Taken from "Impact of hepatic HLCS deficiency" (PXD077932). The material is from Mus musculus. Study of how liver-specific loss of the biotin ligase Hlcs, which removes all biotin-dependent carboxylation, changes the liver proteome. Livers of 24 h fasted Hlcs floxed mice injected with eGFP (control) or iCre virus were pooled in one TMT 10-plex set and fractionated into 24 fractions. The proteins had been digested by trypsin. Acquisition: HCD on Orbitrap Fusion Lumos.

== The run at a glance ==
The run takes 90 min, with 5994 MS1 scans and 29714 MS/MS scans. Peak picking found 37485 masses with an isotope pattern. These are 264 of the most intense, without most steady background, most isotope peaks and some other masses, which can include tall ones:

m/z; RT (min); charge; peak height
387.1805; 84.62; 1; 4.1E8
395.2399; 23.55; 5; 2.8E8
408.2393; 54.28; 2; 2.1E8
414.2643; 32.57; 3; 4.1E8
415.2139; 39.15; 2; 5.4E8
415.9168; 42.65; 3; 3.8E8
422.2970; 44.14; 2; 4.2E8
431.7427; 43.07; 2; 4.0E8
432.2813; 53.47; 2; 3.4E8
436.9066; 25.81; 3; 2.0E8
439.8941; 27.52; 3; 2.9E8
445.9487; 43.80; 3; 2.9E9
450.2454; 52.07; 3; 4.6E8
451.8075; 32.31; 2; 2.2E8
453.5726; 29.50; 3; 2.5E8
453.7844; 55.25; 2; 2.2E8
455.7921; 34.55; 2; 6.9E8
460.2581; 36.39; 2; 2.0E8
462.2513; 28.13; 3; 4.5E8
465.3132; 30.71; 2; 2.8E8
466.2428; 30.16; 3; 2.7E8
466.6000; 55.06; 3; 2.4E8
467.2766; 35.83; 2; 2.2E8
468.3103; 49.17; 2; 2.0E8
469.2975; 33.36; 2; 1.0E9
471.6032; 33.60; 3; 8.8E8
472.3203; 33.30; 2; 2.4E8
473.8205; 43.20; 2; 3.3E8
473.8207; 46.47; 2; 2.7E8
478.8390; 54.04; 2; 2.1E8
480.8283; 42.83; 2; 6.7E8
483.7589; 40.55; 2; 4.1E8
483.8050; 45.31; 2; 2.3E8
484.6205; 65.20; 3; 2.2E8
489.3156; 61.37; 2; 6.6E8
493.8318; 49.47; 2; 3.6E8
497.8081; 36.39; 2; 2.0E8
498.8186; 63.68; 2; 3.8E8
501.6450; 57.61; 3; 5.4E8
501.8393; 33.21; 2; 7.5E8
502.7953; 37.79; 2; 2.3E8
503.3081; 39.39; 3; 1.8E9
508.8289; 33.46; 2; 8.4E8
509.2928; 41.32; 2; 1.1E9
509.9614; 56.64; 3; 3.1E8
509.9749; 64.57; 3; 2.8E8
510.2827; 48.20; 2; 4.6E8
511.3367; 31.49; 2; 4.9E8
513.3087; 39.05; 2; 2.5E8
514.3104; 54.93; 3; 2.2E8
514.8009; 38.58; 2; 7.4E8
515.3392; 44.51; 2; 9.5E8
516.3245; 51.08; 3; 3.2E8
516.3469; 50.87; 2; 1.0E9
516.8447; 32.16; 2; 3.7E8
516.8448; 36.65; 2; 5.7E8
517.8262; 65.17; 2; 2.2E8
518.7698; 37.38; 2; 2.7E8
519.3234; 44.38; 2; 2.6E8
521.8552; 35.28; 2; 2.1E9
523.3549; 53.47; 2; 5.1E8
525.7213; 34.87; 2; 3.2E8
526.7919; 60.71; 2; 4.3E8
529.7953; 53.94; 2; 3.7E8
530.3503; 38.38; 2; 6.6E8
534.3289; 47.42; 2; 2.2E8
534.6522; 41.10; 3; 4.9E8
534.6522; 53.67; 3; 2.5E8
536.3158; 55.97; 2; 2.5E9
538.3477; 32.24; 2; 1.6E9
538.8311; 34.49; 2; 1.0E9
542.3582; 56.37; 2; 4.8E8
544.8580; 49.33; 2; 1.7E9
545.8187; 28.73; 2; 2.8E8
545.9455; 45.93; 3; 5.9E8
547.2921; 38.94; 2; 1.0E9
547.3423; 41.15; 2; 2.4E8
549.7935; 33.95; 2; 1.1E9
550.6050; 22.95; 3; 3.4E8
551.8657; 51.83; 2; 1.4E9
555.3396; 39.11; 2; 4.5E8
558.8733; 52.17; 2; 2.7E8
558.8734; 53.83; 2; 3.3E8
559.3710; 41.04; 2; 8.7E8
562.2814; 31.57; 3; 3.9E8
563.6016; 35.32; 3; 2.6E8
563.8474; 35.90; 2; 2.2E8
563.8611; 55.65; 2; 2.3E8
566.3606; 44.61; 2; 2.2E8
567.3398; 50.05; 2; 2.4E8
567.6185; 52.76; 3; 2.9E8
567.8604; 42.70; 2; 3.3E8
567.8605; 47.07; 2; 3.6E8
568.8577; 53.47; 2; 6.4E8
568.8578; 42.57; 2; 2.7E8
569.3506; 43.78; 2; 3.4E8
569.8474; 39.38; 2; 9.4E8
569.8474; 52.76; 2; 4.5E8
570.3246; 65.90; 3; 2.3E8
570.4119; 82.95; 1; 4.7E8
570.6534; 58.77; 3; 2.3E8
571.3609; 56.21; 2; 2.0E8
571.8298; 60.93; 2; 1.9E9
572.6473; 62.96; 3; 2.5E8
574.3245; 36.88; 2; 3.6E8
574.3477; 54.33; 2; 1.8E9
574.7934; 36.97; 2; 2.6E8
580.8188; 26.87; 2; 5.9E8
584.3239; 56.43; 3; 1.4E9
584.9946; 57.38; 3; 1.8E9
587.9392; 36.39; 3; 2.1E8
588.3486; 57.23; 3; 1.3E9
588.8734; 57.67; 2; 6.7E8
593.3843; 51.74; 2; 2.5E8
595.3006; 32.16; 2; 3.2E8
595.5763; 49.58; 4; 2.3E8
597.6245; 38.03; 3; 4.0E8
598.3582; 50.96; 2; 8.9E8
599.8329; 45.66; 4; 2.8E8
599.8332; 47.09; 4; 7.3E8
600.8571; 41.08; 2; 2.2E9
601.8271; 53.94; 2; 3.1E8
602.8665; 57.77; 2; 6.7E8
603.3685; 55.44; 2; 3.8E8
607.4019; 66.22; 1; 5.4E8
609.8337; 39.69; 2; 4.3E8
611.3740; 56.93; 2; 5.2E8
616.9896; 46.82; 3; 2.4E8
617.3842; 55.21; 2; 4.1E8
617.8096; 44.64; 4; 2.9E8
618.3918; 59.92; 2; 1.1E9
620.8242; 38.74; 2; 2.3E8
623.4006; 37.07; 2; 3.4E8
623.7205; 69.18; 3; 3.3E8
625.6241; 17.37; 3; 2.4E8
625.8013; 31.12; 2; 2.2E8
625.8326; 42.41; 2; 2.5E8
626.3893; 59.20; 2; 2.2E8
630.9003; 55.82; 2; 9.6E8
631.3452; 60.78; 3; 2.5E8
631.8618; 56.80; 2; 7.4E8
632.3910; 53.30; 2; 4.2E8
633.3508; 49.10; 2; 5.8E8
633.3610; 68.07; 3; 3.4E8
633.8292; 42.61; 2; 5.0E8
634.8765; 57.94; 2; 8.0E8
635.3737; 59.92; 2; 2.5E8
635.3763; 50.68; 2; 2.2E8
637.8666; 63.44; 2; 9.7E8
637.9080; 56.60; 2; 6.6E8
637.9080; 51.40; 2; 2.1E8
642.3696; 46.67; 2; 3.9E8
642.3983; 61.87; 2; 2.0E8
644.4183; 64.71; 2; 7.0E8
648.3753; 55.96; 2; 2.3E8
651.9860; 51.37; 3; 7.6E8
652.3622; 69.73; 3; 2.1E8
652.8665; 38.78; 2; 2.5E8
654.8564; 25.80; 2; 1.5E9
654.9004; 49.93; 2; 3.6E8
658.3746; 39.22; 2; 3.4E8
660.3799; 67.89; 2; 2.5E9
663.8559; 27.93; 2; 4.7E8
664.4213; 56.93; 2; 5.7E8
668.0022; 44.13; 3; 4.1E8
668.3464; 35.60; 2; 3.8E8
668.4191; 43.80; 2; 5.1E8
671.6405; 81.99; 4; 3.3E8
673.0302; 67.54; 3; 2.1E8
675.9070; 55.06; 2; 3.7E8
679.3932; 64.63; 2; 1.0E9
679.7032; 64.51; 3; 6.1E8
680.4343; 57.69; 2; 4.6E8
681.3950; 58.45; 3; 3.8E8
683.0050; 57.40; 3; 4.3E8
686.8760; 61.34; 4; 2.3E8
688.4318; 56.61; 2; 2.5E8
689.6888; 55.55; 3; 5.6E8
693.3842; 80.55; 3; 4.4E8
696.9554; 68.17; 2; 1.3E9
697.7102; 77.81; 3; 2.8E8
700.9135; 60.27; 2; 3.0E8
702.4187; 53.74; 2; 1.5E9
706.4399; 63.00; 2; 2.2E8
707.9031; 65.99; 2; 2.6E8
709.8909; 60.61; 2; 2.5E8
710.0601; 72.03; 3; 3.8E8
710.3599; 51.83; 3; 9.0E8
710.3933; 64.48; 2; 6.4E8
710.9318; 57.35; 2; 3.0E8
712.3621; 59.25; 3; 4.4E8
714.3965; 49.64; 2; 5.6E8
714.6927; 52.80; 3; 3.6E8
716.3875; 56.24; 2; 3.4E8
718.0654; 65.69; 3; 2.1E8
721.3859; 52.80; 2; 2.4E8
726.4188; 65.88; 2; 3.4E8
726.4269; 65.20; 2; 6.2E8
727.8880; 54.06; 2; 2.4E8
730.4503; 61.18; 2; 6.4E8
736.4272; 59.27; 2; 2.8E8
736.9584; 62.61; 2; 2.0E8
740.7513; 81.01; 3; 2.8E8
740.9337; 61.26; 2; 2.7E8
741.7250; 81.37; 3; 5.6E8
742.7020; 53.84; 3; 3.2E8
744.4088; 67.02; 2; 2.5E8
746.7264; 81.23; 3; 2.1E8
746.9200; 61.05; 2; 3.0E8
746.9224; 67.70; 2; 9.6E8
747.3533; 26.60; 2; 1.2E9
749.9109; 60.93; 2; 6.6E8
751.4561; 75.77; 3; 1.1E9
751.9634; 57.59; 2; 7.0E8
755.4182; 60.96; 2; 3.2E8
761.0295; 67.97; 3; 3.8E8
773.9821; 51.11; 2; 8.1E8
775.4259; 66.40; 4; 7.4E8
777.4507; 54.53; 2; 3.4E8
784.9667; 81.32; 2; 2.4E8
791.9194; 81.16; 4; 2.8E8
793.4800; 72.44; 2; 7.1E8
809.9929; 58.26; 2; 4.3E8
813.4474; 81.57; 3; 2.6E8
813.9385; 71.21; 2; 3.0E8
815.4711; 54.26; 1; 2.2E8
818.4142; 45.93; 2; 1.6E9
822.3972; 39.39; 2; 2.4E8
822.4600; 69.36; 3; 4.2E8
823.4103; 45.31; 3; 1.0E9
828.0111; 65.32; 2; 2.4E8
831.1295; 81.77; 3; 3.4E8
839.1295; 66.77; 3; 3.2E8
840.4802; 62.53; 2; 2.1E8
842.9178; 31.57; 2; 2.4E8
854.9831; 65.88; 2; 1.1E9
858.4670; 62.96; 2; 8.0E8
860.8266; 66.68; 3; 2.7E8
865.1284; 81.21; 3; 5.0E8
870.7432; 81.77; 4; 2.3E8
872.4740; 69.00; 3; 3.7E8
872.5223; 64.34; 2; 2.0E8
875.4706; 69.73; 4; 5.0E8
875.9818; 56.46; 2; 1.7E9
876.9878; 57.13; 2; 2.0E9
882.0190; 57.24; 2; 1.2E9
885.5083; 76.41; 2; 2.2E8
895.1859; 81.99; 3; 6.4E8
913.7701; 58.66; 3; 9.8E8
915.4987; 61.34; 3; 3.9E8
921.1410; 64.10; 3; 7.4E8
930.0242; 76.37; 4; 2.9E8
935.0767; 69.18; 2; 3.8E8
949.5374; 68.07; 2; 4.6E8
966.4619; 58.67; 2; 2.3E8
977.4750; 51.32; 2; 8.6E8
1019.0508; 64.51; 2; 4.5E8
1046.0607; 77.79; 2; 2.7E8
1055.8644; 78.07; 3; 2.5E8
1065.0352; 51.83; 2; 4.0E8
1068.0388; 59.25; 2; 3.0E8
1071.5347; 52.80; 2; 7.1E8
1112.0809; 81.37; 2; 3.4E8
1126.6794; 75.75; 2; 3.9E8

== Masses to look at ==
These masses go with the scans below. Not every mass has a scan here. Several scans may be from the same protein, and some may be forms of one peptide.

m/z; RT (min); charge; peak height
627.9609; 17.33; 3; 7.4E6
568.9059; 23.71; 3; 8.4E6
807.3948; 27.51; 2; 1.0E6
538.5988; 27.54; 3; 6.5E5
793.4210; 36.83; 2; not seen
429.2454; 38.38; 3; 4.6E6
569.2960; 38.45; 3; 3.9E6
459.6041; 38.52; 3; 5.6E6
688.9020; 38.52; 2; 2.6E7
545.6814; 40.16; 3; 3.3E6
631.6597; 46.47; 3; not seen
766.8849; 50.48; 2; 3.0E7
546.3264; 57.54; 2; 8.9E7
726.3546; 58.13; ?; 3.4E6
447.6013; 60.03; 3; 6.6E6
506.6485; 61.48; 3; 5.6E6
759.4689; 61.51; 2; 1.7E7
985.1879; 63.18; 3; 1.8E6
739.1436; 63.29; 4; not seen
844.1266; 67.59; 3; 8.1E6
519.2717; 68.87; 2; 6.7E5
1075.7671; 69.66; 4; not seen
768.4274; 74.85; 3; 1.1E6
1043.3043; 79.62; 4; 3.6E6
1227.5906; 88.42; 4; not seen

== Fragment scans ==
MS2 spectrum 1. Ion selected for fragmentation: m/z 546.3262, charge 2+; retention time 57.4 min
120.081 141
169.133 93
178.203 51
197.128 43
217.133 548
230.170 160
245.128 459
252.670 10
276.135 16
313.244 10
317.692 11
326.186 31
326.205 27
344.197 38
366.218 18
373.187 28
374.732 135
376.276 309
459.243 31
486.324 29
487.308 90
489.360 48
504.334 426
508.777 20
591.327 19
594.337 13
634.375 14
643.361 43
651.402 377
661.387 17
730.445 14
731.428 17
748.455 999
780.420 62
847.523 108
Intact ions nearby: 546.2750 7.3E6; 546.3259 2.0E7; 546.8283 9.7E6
Top hit: FPVPFQK(+229.16)
Confidence in the match: 99%
Peak identities:
376.276	y1
504.334	y2
651.402	y3
748.455	y4
374.732	y4^2
847.523	y5
245.128	b2
344.197	b3
486.324	y2-18
487.308	y2-17
634.375	y3-17
730.445	y4-18
731.428	y4-17
366.218	y4-17^2
326.186	b3-18
217.133	a2
169.133	internal PV-28
197.128	internal PV
276.135	internal FQ
373.187	internal PFQ
120.081	F immonium
230.170	whole tag

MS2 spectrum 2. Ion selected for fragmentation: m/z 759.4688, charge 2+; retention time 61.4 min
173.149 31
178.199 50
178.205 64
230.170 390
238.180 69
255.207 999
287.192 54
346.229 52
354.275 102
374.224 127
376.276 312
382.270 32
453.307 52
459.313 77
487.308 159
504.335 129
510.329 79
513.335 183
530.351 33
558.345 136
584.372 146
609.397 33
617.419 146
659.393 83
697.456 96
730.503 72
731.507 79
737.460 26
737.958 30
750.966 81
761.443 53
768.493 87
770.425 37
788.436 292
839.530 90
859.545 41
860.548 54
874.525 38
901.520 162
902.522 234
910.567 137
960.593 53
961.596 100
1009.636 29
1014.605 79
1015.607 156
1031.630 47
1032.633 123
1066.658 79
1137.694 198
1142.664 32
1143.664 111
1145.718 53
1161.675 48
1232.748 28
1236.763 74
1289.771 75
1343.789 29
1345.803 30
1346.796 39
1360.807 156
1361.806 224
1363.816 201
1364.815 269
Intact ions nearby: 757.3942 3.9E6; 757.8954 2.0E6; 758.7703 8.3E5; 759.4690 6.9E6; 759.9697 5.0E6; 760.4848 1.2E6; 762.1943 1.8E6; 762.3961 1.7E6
Top hit: (+229.16)-GSLATEILQK(+229.16)
Confidence in the match: 99%
Peak identities:
376.276	y1
504.335	y2
617.419	y3
730.503	y4
859.545	y5
960.593	y6
1031.630	y7
287.192	b1
374.224	b2
487.308	b3
558.345	b4
659.393	b5
788.436	b6
901.520	b7
1014.605	b8
1142.664	b9
770.425	b6-18
346.229	a2
459.313	a3
530.351	a4
230.170	whole tag

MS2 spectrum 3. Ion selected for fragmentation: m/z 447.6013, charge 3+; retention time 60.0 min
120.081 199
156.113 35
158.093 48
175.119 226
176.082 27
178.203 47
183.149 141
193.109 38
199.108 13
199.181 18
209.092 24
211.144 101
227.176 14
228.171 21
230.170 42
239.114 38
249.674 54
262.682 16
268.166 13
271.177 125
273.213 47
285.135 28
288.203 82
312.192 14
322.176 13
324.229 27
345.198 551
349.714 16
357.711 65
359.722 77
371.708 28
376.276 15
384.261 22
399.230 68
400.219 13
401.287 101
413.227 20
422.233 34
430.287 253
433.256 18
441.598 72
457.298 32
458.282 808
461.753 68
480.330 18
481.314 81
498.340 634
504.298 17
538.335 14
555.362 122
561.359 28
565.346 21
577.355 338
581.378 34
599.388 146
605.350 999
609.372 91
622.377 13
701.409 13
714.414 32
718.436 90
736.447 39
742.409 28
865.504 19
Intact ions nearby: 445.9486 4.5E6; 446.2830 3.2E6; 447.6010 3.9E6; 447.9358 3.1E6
Top hit: (+229.16)-DLFHTPILR
Confidence in the match: 99%
Peak identities:
175.119	y1
288.203	y2
401.287	y3
498.340	y4
249.674	y4^2
599.388	y5
736.447	y6
345.198	b1
458.282	b2
605.350	b3
742.409	b4
371.708	b4^2
422.233	b5^2
158.093	y1-17
271.177	y2-17
384.261	y3-17
480.330	y4-18
481.314	y4-17
581.378	y5-18
718.436	y6-18
359.722	y6-18^2
865.504	y7-18
433.256	y7-18^2
413.227	b5-18^2
461.753	b6-18^2
430.287	a2
577.355	a3
714.414	a4
441.598	p-18^3
183.149	internal PI-28
199.108	internal TP
199.181	internal IL-28
211.144	internal PI
227.176	internal IL
239.114	internal HT
285.135	internal FH
312.192	internal TPI
324.229	internal PIL
120.081	F immonium
230.170	whole tag

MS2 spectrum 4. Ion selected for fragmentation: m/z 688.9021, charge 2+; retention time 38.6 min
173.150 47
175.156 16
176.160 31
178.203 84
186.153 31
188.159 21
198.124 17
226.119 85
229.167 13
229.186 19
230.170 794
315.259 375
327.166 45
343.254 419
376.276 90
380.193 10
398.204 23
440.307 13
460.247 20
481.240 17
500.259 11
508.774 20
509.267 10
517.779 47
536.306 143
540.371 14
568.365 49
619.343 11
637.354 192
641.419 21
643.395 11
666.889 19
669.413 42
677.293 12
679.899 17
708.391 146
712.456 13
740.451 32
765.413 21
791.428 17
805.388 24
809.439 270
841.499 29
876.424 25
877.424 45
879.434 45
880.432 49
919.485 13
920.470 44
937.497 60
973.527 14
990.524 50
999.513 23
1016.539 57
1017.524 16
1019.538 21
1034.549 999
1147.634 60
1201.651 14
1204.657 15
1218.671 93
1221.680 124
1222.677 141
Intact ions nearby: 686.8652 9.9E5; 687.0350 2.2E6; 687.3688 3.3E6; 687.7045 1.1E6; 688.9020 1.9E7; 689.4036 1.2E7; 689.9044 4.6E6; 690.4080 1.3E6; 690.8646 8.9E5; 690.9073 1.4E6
Top hit: (+229.16)-LPQTATC(+57.02)K(+229.16)
Confidence in the match: 99%
Peak identities:
376.276	y1
536.306	y2
637.354	y3
708.391	y4
809.439	y5
937.497	y6
1034.549	y7
517.779	y7^2
343.254	b1
440.307	b2
568.365	b3
669.413	b4
740.451	b5
841.499	b6
619.343	y3-18
791.428	y5-18
919.485	y6-18
920.470	y6-17
460.247	y6-18^2
1016.539	y7-18
1017.524	y7-17
508.774	y7-18^2
509.267	y7-17^2
315.259	a1
540.371	a3
641.419	a4
712.456	a5
679.899	p-18^2
198.124	internal PQ-28
226.119	internal PQ
327.166	internal PQT
398.204	internal PQTA
230.170	whole tag

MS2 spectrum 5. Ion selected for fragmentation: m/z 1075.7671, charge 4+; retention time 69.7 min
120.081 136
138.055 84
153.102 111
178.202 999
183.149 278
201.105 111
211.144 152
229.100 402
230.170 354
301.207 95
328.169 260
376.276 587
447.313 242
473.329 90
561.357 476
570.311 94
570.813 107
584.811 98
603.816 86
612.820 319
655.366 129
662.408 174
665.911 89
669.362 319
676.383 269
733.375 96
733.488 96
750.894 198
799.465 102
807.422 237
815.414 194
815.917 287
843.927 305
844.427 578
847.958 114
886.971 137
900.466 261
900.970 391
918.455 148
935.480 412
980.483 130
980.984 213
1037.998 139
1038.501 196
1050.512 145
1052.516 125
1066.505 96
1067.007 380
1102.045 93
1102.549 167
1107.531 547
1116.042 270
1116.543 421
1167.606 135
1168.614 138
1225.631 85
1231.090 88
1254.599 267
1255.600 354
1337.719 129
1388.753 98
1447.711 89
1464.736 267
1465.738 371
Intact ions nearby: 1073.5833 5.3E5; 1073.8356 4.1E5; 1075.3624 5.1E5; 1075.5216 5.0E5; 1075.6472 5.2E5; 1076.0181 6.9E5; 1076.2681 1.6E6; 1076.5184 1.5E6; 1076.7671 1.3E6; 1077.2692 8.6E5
Top hit: (+229.16)-AFITHSGSHGIYEGIC(+57.02)N(+0.98)GVPM(+15.99)VMMPLFGDQMDNAK(+229.16)
Confidence in the match: 90%
Peak identities:
376.276	y1
447.313	y2
676.383	y4
807.422	y5
935.480	y6
1050.512	y7
1107.531	y8
1254.599	y9
1464.736	y11
301.207	b1
561.357	b3
662.408	b4
799.465	b5
1167.606	b9
612.820	b10^2
1337.719	b11
669.362	b11^2
750.894	b12^2
815.414	b13^2
843.927	b14^2
900.466	b15^2
980.483	b16^2
1037.998	b17^2
1066.505	b18^2
1116.042	b19^2
918.455	y6-17
1447.711	y11-17
603.816	b10-18^2
183.149	internal PL-28
201.105	internal MP-28
211.144	internal PL
229.100	internal MP
120.081	F immonium
230.170	whole tag
815.917	b13^2 isotope
844.427	b14^2 isotope
900.970	b15^2 isotope
980.984	b16^2 isotope
1038.501	b17^2 isotope
1116.543	b19^2 isotope
1168.614	b9 isotope
1255.600	y9 isotope
1465.738	y11 isotope

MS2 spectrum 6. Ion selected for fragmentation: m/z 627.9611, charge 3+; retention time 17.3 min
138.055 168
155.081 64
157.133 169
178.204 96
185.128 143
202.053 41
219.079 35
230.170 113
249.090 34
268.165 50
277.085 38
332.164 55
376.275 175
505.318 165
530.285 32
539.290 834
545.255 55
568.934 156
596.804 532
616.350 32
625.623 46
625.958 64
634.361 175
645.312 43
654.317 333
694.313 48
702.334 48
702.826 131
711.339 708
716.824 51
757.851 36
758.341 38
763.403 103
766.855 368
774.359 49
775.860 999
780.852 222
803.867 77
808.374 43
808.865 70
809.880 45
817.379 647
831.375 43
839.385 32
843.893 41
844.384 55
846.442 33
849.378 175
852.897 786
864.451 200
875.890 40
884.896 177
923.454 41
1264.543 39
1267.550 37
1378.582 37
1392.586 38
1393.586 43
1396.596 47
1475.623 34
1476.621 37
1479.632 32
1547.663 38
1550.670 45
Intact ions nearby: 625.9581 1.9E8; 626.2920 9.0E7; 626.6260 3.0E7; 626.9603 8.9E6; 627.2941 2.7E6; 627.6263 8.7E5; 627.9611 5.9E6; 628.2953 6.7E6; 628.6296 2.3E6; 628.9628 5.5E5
Top hit: IAM(+15.99)ENDDGRTEEEK(+229.16)
Confidence in the match: 99%
Peak identities:
376.275	y1
505.318	y2
634.361	y3
763.403	y4
864.451	y5
539.290	y7^2
596.804	y8^2
654.317	y9^2
711.339	y10^2
775.860	y11^2
849.378	y12^2
884.896	y13^2
185.128	b2
332.164	b3
616.350	y3-18
846.442	y5-18
530.285	y7-18^2
645.312	y9-18^2
702.334	y10-18^2
702.826	y10-17^2
766.855	y11-18^2
817.379	y12-64^2
852.897	y13-64^2
875.890	y13-18^2
268.165	b3-64
157.133	a2
219.079	internal AM(+15.99)
249.090	internal M(+15.99)E-28
277.085	internal M(+15.99)E
230.170	whole tag

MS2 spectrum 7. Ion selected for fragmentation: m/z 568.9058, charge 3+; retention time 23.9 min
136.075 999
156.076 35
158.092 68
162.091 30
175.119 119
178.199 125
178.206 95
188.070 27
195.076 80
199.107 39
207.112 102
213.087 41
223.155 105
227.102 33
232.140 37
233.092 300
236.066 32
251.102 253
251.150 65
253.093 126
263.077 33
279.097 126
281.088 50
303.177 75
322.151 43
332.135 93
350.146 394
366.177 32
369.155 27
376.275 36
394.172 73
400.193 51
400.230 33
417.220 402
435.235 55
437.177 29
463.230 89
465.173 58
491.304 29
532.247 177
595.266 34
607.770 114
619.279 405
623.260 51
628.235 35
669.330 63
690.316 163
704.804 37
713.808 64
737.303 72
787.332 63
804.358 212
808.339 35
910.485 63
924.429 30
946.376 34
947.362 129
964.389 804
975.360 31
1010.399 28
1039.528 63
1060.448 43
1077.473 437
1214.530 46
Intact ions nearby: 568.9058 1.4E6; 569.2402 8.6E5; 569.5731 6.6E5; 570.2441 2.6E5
Top hit: YDPDHIC(+57.02)NASDNAGR
Confidence in the match: 99%
Peak identities:
175.119	y1
232.140	y2
303.177	y3
417.220	y4
532.247	y5
619.279	y6
690.316	y7
804.358	y8
964.389	y9
1077.473	y10
1214.530	y11
607.770	y11^2
713.808	y13^2
279.097	b2
628.235	b5
158.092	y1-17
400.193	y4-17
787.332	y8-17
394.172	y8-17^2
946.376	y9-18
947.362	y9-17
1060.448	y10-17
704.804	y13-18^2
251.102	a2
213.087	internal DP
223.155	internal HI-28
251.150	internal HI
253.093	internal DH
350.146	internal PDH
366.177	internal DHI
463.230	internal PDHI
465.173	internal DPDH
623.260	internal PDHIC(+57.02)
737.303	internal PDHIC(+57.02)N
136.075	Y immonium

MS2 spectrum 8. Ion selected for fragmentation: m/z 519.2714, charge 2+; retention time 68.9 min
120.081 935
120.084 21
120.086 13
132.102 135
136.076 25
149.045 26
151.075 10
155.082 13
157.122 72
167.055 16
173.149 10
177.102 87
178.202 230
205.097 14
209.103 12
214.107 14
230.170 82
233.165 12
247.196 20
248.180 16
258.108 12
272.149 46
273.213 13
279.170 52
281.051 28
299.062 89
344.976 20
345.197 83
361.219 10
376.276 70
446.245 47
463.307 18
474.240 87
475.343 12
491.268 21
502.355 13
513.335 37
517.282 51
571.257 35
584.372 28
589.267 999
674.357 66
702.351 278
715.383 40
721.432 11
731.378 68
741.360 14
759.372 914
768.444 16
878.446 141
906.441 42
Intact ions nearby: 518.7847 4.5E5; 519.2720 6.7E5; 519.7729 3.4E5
Top hit: (+229.16)-DEDLGFL
Confidence in the match: 95%
Peak identities:
132.102	y1
279.170	y2
345.197	b1
474.240	b2
589.267	b3
702.351	b4
759.372	b5
906.441	b6
571.257	b3-18
741.360	b5-18
446.245	a2
674.357	a4
731.378	a5
878.446	a6
177.102	internal GF-28
205.097	internal GF
120.081	F immonium
230.170	whole tag

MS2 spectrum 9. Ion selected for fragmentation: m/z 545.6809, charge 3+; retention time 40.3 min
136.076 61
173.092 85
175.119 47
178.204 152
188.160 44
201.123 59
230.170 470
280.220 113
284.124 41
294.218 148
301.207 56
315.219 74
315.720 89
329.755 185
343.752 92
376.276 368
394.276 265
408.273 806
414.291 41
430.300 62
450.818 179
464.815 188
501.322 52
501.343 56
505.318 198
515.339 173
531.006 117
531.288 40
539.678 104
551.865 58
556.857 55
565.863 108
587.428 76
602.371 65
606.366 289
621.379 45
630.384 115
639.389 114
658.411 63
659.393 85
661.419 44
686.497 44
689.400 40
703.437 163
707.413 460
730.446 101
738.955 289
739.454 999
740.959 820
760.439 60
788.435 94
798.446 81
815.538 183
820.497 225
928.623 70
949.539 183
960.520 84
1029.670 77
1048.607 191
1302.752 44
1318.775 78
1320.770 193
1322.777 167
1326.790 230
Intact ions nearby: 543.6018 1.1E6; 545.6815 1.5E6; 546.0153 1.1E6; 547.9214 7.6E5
Top hit: (+229.16)-K(+229.16)VEITTEK(+229.16)
Confidence in the match: 99%
Peak identities:
376.276	y1
505.318	y2
606.366	y3
707.413	y4
820.497	y5
949.539	y6
1048.607	y7
587.428	b1
294.218	b1^2
686.497	b2
343.752	b2^2
815.538	b3
408.273	b3^2
928.623	b4
464.815	b4^2
1029.670	b5
515.339	b5^2
565.863	b6^2
630.384	b7^2
689.400	y4-18
556.857	b6-18^2
621.379	b7-18^2
539.678	p-18^3
230.170	whole tag

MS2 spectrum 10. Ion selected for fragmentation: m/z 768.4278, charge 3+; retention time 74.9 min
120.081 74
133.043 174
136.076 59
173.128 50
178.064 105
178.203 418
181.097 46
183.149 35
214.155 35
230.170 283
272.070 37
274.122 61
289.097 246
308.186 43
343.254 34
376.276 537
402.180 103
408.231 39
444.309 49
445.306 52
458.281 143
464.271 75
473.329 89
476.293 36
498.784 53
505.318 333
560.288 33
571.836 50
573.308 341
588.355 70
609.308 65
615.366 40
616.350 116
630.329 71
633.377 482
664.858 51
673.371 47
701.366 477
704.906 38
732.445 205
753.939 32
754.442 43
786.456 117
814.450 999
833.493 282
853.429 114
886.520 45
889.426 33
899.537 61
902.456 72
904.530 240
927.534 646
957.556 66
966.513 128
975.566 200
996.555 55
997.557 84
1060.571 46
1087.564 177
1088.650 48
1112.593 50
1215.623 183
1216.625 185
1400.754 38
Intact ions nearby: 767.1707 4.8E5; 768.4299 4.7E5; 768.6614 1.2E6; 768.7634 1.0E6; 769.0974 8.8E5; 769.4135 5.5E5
Top hit: (+229.16)-LDN(+0.98)GALLC(+57.02)QLAATVQEK(+229.16)
Confidence in the match: 99%
Peak identities:
376.276	y1
505.318	y2
633.377	y3
732.445	y4
833.493	y5
904.530	y6
975.566	y7
1088.650	y8
343.254	b1
458.281	b2
573.308	b3
630.329	b4
701.366	b5
814.450	b6
927.534	b7
1087.564	b8
1215.623	b9
615.366	y3-18
616.350	y3-17
308.186	y3-18^2
886.520	y6-18
957.556	y7-18
673.371	a5
786.456	a6
899.537	a7
274.122	internal LC(+57.02)
289.097	internal C(+57.02)Q
402.180	internal LC(+57.02)Q
133.043	C(cam) immonium
230.170	whole tag
1216.625	b9 isotope

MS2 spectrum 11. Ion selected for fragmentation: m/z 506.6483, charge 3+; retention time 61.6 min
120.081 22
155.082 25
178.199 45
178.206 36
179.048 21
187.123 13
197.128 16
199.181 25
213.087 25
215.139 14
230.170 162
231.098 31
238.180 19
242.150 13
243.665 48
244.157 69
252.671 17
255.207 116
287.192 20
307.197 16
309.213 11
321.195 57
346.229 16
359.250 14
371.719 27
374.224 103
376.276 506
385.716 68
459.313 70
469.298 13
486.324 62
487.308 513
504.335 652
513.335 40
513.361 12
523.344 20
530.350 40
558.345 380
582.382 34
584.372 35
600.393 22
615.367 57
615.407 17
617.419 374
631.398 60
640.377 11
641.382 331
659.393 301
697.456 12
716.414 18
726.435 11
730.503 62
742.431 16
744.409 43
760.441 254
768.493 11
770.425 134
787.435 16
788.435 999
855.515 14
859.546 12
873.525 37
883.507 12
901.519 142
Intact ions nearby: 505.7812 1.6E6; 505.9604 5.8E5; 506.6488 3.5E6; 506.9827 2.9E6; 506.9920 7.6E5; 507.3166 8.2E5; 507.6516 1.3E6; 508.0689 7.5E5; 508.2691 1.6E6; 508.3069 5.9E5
The same neutral mass as scan 2, at another charge and at about the same time. Shared peaks include scan 2's b5, b6, b7, y1, y2, y3, y4 and y5.
Top hit: (+229.16)-GSLATEILQK(+229.16)
Confidence in the match: 99%
Peak identities:
376.276	y1
504.335	y2
252.671	y2^2
617.419	y3
309.213	y3^2
730.503	y4
859.546	y5
287.192	b1
374.224	b2
487.308	b3
558.345	b4
659.393	b5
788.435	b6
901.519	b7
359.250	y1-17
486.324	y2-18
244.157	y2-17^2
600.393	y3-17
469.298	b3-18
641.382	b5-18
770.425	b6-18
883.507	b7-18
346.229	a2
459.313	a3
530.350	a4
631.398	a5
760.441	a6
873.525	a7
213.087	internal TE-18
231.098	internal TE
242.150	internal LQ
230.170	whole tag

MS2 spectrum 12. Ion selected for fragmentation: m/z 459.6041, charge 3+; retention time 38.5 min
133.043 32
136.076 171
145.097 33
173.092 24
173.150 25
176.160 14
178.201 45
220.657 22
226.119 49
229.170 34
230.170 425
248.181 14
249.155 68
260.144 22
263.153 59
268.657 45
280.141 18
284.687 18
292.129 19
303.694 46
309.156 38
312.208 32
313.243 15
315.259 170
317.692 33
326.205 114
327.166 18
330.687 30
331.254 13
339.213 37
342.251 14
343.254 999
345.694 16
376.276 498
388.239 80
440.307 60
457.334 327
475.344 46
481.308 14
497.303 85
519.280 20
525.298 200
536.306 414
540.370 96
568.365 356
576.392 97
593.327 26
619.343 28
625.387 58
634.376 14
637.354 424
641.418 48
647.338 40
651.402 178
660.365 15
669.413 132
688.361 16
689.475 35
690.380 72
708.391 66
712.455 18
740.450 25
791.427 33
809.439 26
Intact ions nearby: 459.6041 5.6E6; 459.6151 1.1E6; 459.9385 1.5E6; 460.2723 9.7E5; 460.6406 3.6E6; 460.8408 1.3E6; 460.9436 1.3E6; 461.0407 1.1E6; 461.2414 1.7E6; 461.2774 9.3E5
The same neutral mass as scan 4, at another charge and at about the same time. Shared peaks include that scan's b3, b4, b5, y1, y2, y3, y4 and y5.
Top hit: (+229.16)-LPQTATC(+57.02)K(+229.16)
Confidence in the match: 99%
Peak identities:
376.276	y1
536.306	y2
268.657	y2^2
637.354	y3
708.391	y4
809.439	y5
343.254	b1
440.307	b2
568.365	b3
669.413	b4
740.450	b5
519.280	y2-17
260.144	y2-17^2
619.343	y3-18
690.380	y4-18
345.694	y4-18^2
791.427	y5-18
651.402	b4-18
315.259	a1
540.370	a3
641.418	a4
712.455	a5
145.097	internal TA-28
173.092	internal TA
226.119	internal PQ
309.156	internal PQT-18
327.166	internal PQT
133.043	C(cam) immonium
230.170	whole tag
Another precursor seems to contribute: (+229.16)-TGHYLTVK(+229.16), charge 3, m/z 459.62; its peaks: b2 388.239, y2 475.344, b3 525.298, y3 576.392, b4 688.361, y4 689.475

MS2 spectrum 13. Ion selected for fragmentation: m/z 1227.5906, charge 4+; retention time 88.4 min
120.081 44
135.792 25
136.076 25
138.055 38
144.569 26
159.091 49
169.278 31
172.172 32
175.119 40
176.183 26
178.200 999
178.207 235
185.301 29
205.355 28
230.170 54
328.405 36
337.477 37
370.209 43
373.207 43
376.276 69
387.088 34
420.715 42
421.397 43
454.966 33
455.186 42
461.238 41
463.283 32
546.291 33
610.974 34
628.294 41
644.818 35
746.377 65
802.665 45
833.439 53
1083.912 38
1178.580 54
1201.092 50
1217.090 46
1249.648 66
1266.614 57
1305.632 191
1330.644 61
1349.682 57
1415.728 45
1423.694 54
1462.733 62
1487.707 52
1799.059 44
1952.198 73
Top hit: no peptide assigned

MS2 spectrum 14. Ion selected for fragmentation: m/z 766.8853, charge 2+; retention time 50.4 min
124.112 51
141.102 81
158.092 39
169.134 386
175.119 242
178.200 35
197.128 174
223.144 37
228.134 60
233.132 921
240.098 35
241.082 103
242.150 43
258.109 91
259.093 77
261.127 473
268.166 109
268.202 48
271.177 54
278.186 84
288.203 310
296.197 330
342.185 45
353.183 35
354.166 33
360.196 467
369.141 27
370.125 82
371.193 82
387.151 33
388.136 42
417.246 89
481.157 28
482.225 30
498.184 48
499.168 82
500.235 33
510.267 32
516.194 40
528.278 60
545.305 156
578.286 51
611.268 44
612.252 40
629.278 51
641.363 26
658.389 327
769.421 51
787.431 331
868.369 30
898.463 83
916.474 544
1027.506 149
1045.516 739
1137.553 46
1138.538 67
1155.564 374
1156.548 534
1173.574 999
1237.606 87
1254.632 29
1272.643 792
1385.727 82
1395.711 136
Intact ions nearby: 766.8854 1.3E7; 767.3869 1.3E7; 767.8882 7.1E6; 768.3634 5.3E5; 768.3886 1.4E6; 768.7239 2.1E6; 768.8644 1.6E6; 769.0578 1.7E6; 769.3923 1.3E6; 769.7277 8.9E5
Top hit: unknown

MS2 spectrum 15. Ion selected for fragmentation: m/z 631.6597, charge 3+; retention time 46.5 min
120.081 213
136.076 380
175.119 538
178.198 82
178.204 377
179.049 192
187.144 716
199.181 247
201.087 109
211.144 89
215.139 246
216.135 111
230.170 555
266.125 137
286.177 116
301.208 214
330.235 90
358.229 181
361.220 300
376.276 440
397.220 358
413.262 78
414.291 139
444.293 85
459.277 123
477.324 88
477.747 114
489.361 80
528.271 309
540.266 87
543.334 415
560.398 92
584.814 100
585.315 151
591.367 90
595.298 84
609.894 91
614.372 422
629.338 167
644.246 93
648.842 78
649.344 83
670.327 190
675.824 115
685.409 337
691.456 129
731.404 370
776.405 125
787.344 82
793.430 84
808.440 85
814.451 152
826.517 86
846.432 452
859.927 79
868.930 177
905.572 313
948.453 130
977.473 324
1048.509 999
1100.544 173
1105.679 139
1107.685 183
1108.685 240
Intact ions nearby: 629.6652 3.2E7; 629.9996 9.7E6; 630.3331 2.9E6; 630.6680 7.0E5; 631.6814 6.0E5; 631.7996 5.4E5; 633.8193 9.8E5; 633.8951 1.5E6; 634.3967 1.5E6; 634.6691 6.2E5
Top hit: (+229.16)-AIEAAENGDFSEVRR
Confidence in the match: 99%
Peak identities:
175.119	y1
793.430	y6
397.220	y6^2
540.266	y9^2
675.824	y12^2
301.208	b1
414.291	b2
543.334	b3
614.372	b4
685.409	b5
814.451	b6
1100.544	b9
859.927	b14^2
413.262	y3-17
629.338	y5-17
776.405	y6-17
948.453	y8-17
120.081	F immonium
230.170	whole tag

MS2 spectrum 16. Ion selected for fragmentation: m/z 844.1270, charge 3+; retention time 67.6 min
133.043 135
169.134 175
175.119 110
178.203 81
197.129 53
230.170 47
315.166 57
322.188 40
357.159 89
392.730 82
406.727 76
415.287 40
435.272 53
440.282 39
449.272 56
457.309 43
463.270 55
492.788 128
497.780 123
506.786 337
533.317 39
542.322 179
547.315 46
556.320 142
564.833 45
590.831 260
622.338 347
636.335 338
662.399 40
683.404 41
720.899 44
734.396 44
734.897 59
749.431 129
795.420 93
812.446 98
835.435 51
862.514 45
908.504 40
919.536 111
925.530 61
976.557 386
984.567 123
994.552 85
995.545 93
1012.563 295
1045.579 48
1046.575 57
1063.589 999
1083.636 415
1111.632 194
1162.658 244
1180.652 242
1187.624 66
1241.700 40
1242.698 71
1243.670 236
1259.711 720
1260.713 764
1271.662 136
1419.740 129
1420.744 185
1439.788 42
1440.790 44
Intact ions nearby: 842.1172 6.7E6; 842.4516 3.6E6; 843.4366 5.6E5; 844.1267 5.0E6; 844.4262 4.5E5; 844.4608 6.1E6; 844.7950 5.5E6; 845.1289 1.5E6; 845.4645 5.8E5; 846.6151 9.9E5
Top hit: (+229.16)-ARPEELSVC(+57.02)PVSGGLSNLLFR
Confidence in the match: 99%
Peak identities:
175.119	y1
322.188	y2
435.272	y3
662.399	y5
749.431	y6
862.514	y7
919.536	y8
976.557	y9
1063.589	y10
1162.658	y11
1259.711	y12
1419.740	y13
457.309	b2
683.404	b4
812.446	b5
406.727	b5^2
925.530	b6
463.270	b6^2
1012.563	b7
506.786	b7^2
1111.632	b8
556.320	b8^2
1271.662	b9
636.335	b9^2
734.396	b11^2
1045.579	y10-18
1241.700	y12-18
440.282	b2-17
795.420	b5-17
908.504	b6-17
994.552	b7-18
995.545	b7-17
497.780	b7-18^2
547.315	b8-18^2
984.567	a7
1083.636	a8
1243.670	a9
169.134	internal PV-28
197.129	internal PV
315.166	internal LSN
357.159	internal VC(+57.02)P
133.043	C(cam) immonium
230.170	whole tag
734.897	b11^2 isotope
1046.575	y10-18 isotope
1260.713	y12 isotope
1420.744	y13 isotope

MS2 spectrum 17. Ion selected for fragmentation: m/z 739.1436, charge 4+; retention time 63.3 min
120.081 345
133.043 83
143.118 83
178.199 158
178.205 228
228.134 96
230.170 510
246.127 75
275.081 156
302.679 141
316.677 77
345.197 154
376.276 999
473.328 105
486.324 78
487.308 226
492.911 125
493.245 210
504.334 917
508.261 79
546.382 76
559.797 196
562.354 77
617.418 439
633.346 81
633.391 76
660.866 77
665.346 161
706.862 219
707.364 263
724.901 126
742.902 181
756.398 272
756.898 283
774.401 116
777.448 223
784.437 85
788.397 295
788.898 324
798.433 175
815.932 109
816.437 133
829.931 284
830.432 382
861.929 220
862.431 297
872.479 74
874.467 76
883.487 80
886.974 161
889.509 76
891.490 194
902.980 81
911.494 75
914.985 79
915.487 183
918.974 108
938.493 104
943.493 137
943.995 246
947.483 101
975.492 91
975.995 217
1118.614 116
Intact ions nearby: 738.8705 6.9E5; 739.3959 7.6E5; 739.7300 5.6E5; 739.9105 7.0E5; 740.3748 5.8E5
Top hit: (+229.16)-DYPRPIM(+15.99)PNM(+15.99)VFIGGINC(+57.02)LQK(+229.16)
Confidence in the match: 99%
Peak identities:
376.276	y1
504.334	y2
617.418	y3
777.448	y4
891.490	y5
1118.614	y8
345.197	b1
508.261	b2
559.797	b7^2
665.346	b9^2
788.397	b11^2
861.929	b12^2
975.492	b15^2
486.324	y2-18
487.308	y2-17
874.467	y5-17
228.134	internal IGG
120.081	F immonium
133.043	C(cam) immonium
230.170	whole tag
788.898	b11^2 isotope
862.431	b12^2 isotope

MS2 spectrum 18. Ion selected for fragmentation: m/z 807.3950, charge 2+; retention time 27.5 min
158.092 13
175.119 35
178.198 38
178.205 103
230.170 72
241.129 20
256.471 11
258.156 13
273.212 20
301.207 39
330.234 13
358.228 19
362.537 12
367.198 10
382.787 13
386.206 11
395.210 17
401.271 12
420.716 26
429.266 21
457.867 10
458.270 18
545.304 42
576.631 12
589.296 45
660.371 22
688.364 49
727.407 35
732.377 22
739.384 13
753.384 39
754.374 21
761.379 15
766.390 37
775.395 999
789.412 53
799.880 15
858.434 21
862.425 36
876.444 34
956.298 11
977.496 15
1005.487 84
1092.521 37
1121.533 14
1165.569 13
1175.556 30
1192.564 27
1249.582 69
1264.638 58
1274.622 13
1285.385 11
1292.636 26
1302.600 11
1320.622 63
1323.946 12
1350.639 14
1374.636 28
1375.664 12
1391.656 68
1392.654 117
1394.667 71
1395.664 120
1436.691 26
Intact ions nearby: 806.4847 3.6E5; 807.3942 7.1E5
Top hit: (+229.16)-AGAC(+57.02)VTSESTVM(+15.99)R
Confidence in the match: 99%
Peak identities:
175.119	y1
301.207	b1
358.228	b2
429.266	b3
589.296	b4
688.364	b5
789.412	b6
876.444	b7
1005.487	b8
1092.521	b9
1292.636	b11
158.092	y1-17
258.156	y2-64
458.270	y4-64
545.304	y5-64
761.379	y7-64
862.425	y8-64
1192.564	y11-64
1249.582	y12-64
858.434	b7-18
1175.556	b10-18
1274.622	b11-18
1375.664	b12-64
273.212	a1
330.234	a2
401.271	a3
660.371	a5
977.496	a8
1264.638	a11
775.395	p-64^2
230.170	whole tag

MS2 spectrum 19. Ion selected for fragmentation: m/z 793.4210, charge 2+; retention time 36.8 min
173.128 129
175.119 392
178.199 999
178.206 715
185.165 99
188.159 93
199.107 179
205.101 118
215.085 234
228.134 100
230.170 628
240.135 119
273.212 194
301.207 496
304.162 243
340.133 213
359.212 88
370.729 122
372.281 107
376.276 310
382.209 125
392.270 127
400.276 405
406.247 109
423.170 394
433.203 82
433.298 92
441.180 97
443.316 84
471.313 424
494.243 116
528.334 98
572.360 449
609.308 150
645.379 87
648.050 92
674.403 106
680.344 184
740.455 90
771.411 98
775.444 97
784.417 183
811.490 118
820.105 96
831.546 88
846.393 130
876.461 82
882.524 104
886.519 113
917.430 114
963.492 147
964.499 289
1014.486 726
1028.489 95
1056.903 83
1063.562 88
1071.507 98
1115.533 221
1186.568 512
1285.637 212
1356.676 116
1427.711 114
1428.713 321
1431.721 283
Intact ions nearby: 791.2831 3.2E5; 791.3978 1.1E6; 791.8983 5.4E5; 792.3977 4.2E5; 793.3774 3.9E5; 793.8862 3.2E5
Top hit: (+229.16)-AVATPAAAAAEEER
Confidence in the match: 99%
Peak identities:
175.119	y1
304.162	y2
433.203	y3
846.393	y8
917.430	y9
1014.486	y10
1115.533	y11
1186.568	y12
1285.637	y13
301.207	b1
400.276	b2
471.313	b3
572.360	b4
740.455	b6
811.490	b7
882.524	b8
273.212	a1
372.281	a2
443.316	a3
784.417	p-18^2
240.135	internal PAA
382.209	internal PAAAA
230.170	whole tag

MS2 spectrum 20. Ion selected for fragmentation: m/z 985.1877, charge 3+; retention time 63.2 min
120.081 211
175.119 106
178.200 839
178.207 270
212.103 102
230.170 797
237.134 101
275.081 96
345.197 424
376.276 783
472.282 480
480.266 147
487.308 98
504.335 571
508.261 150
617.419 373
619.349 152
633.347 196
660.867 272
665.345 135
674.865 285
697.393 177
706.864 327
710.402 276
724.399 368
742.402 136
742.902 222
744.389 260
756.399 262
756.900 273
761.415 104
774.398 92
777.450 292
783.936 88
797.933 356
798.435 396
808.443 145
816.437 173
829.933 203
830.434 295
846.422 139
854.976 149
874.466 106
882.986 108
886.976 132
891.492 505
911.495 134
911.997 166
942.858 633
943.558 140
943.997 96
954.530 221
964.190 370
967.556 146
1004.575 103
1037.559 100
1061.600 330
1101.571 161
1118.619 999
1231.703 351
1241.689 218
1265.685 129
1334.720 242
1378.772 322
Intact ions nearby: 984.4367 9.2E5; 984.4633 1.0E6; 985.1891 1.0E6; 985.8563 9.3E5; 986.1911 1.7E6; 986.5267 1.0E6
The same neutral mass as scan 17, at another charge and at about the same time. The peaks in common include scan 17's b2, b9^2, y1, y2, y3, y4, y5 and y8.
Top hit: (+229.16)-DYPRPIM(+15.99)PNM(+15.99)VFIGGINC(+57.02)LQK(+229.16)
Confidence in the match: 99%
Peak identities:
376.276	y1
504.335	y2
617.419	y3
777.450	y4
891.492	y5
1004.575	y6
1061.600	y7
1118.619	y8
1231.703	y9
1378.772	y10
345.197	b1
508.261	b2
761.415	b4
665.345	b9^2
487.308	y2-17
874.466	y5-17
744.389	b4-17
954.530	b6-17
1101.571	b7-17
1265.685	b9-64
480.266	a2
120.081	F immonium
230.170	whole tag

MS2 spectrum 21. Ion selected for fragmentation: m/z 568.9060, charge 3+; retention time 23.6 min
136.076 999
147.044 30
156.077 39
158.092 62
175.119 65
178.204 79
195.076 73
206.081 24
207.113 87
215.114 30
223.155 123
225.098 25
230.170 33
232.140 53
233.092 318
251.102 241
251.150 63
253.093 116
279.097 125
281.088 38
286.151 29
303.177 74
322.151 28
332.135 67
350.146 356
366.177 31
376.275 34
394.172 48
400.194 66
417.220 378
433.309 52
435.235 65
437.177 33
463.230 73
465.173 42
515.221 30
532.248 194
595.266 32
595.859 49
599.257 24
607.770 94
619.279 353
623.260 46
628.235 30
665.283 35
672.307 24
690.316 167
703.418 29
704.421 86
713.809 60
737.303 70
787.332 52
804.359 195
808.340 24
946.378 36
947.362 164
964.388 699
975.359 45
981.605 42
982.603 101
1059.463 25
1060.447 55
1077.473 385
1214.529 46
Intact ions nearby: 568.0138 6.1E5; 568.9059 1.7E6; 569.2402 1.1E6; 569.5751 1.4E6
The same precursor as scan 7 and at about the same time. Shared peaks include scan 7's y6, y7, y8, y9, y10, y11, y11^2 and y13^2.
Top hit: YDPDHIC(+57.02)NASDNAGR
Confidence in the match: 99%
Peak identities:
175.119	y1
232.140	y2
303.177	y3
417.220	y4
532.248	y5
619.279	y6
690.316	y7
804.359	y8
964.388	y9
1077.473	y10
1214.529	y11
607.770	y11^2
665.283	y12^2
713.809	y13^2
279.097	b2
628.235	b5
158.092	y1-17
215.114	y2-17
286.151	y3-17
400.194	y4-17
515.221	y5-17
672.307	y7-18
787.332	y8-17
394.172	y8-17^2
946.378	y9-18
947.362	y9-17
1059.463	y10-18
1060.447	y10-17
599.257	y11-17^2
251.102	a2
223.155	internal HI-28
225.098	internal DH-28
251.150	internal HI
253.093	internal DH
350.146	internal PDH
366.177	internal DHI
463.230	internal PDHI
465.173	internal DPDH
623.260	internal PDHIC(+57.02)
737.303	internal PDHIC(+57.02)N
136.076	Y immonium

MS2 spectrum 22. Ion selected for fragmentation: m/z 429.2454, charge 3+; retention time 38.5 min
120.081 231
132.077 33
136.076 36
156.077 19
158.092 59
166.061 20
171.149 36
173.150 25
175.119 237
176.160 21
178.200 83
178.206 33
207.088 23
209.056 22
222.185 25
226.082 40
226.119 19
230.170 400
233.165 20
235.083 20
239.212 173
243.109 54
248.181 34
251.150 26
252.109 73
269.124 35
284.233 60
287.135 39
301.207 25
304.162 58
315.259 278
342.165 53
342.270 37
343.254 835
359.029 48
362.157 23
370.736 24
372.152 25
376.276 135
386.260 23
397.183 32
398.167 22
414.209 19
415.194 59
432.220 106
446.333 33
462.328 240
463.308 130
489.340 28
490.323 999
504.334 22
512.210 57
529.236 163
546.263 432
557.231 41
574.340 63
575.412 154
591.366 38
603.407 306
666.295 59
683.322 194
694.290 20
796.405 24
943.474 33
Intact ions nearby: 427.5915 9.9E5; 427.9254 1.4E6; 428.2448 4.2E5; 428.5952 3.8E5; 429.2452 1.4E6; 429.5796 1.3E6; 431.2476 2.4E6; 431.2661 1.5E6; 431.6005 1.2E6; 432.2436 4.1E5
Top hit: (+229.16)-LFIHNQER
Confidence in the match: 99%
Peak identities:
175.119	y1
304.162	y2
432.220	y3
546.263	y4
683.322	y5
342.165	y5^2
796.405	y6
943.474	y7
343.254	b1
490.323	b2
603.407	b3
370.736	b4^2
158.092	y1-17
287.135	y2-17
414.209	y3-18
415.194	y3-17
529.236	y4-17
666.295	y5-17
315.259	a1
462.328	a2
575.412	a3
243.109	internal NQ
251.150	internal IH
252.109	internal HN
372.152	internal NQE
120.081	F immonium
230.170	whole tag

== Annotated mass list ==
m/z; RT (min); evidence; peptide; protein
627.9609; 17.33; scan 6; IAM(+15.99)ENDDGRTEEEK(+229.16); Atxn2l
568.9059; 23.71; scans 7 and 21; YDPDHIC(+57.02)NASDNAGR; Selenoo
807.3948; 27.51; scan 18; (+229.16)-AGAC(+57.02)VTSESTVM(+15.99)R; Selenoo
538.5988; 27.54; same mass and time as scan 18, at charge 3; (+229.16)-AGAC(+57.02)VTSESTVM(+15.99)R; Selenoo
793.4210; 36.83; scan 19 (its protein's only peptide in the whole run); (+229.16)-AVATPAAAAAEEER; Slc7a5 (rests on one peptide)
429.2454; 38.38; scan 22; (+229.16)-LFIHNQER; Plod1
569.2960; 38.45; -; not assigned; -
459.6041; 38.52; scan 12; (+229.16)-LPQTATC(+57.02)K(+229.16); Cfb
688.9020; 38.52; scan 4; (+229.16)-LPQTATC(+57.02)K(+229.16); Cfb
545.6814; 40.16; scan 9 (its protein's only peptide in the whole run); (+229.16)-K(+229.16)VEITTEK(+229.16); Pigk (rests on one peptide)
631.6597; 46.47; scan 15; (+229.16)-AIEAAENGDFSEVRR; Selenoo
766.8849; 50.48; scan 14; not assigned; -
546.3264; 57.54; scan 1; FPVPFQK(+229.16); Ugt1a1
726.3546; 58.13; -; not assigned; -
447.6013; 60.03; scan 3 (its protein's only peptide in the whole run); (+229.16)-DLFHTPILR; Slc22a30 (rests on one peptide)
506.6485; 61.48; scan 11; (+229.16)-GSLATEILQK(+229.16); Ugt1a1
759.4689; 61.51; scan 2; (+229.16)-GSLATEILQK(+229.16); Ugt1a1
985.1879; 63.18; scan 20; (+229.16)-DYPRPIM(+15.99)PNM(+15.99)VFIGGINC(+57.02)LQK(+229.16); Ugt1a1
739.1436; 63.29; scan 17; (+229.16)-DYPRPIM(+15.99)PNM(+15.99)VFIGGINC(+57.02)LQK(+229.16); Ugt1a1
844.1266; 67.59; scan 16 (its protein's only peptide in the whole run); (+229.16)-ARPEELSVC(+57.02)PVSGGLSNLLFR; Chkb (rests on one peptide)
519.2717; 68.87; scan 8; (+229.16)-DEDLGFL; Cfb (or a close relative)
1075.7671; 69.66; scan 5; (+229.16)-AFITHSGSHGIYEGIC(+57.02)N(+0.98)GVPM(+15.99)VMMPLFGDQMDNAK(+229.16); Ugt1a1 (or a close relative)
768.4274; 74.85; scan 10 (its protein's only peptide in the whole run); (+229.16)-LDN(+0.98)GALLC(+57.02)QLAATVQEK(+229.16); Gas2 (rests on one peptide)
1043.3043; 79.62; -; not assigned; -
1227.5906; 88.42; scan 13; not assigned; -

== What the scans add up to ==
- Scans 1, 2, 5, 11, 17 and 20: 4 peptides of UDP-glucuronosyltransferase 1A1 (Ugt1a1, Q63886). These scans cover residues 81-87, 233-242, 265-285 and 370-404 of its 535 residues. 1 of the peptides could also come from a close relative.
- Scans 4, 8 and 12: 2 peptides of Complement factor B (Cfb, P04186). These scans cover residues 606-613 and 755-761 of its 761 residues. 1 of the peptides could also come from a close relative.
- Scans 7, 15, 18 and 21: 3 peptides of Protein adenylyltransferase SelO, mitochondrial (Selenoo, Q9DBC0). These scans cover residues 217-229, 361-375 and 605-619 of its 667 residues.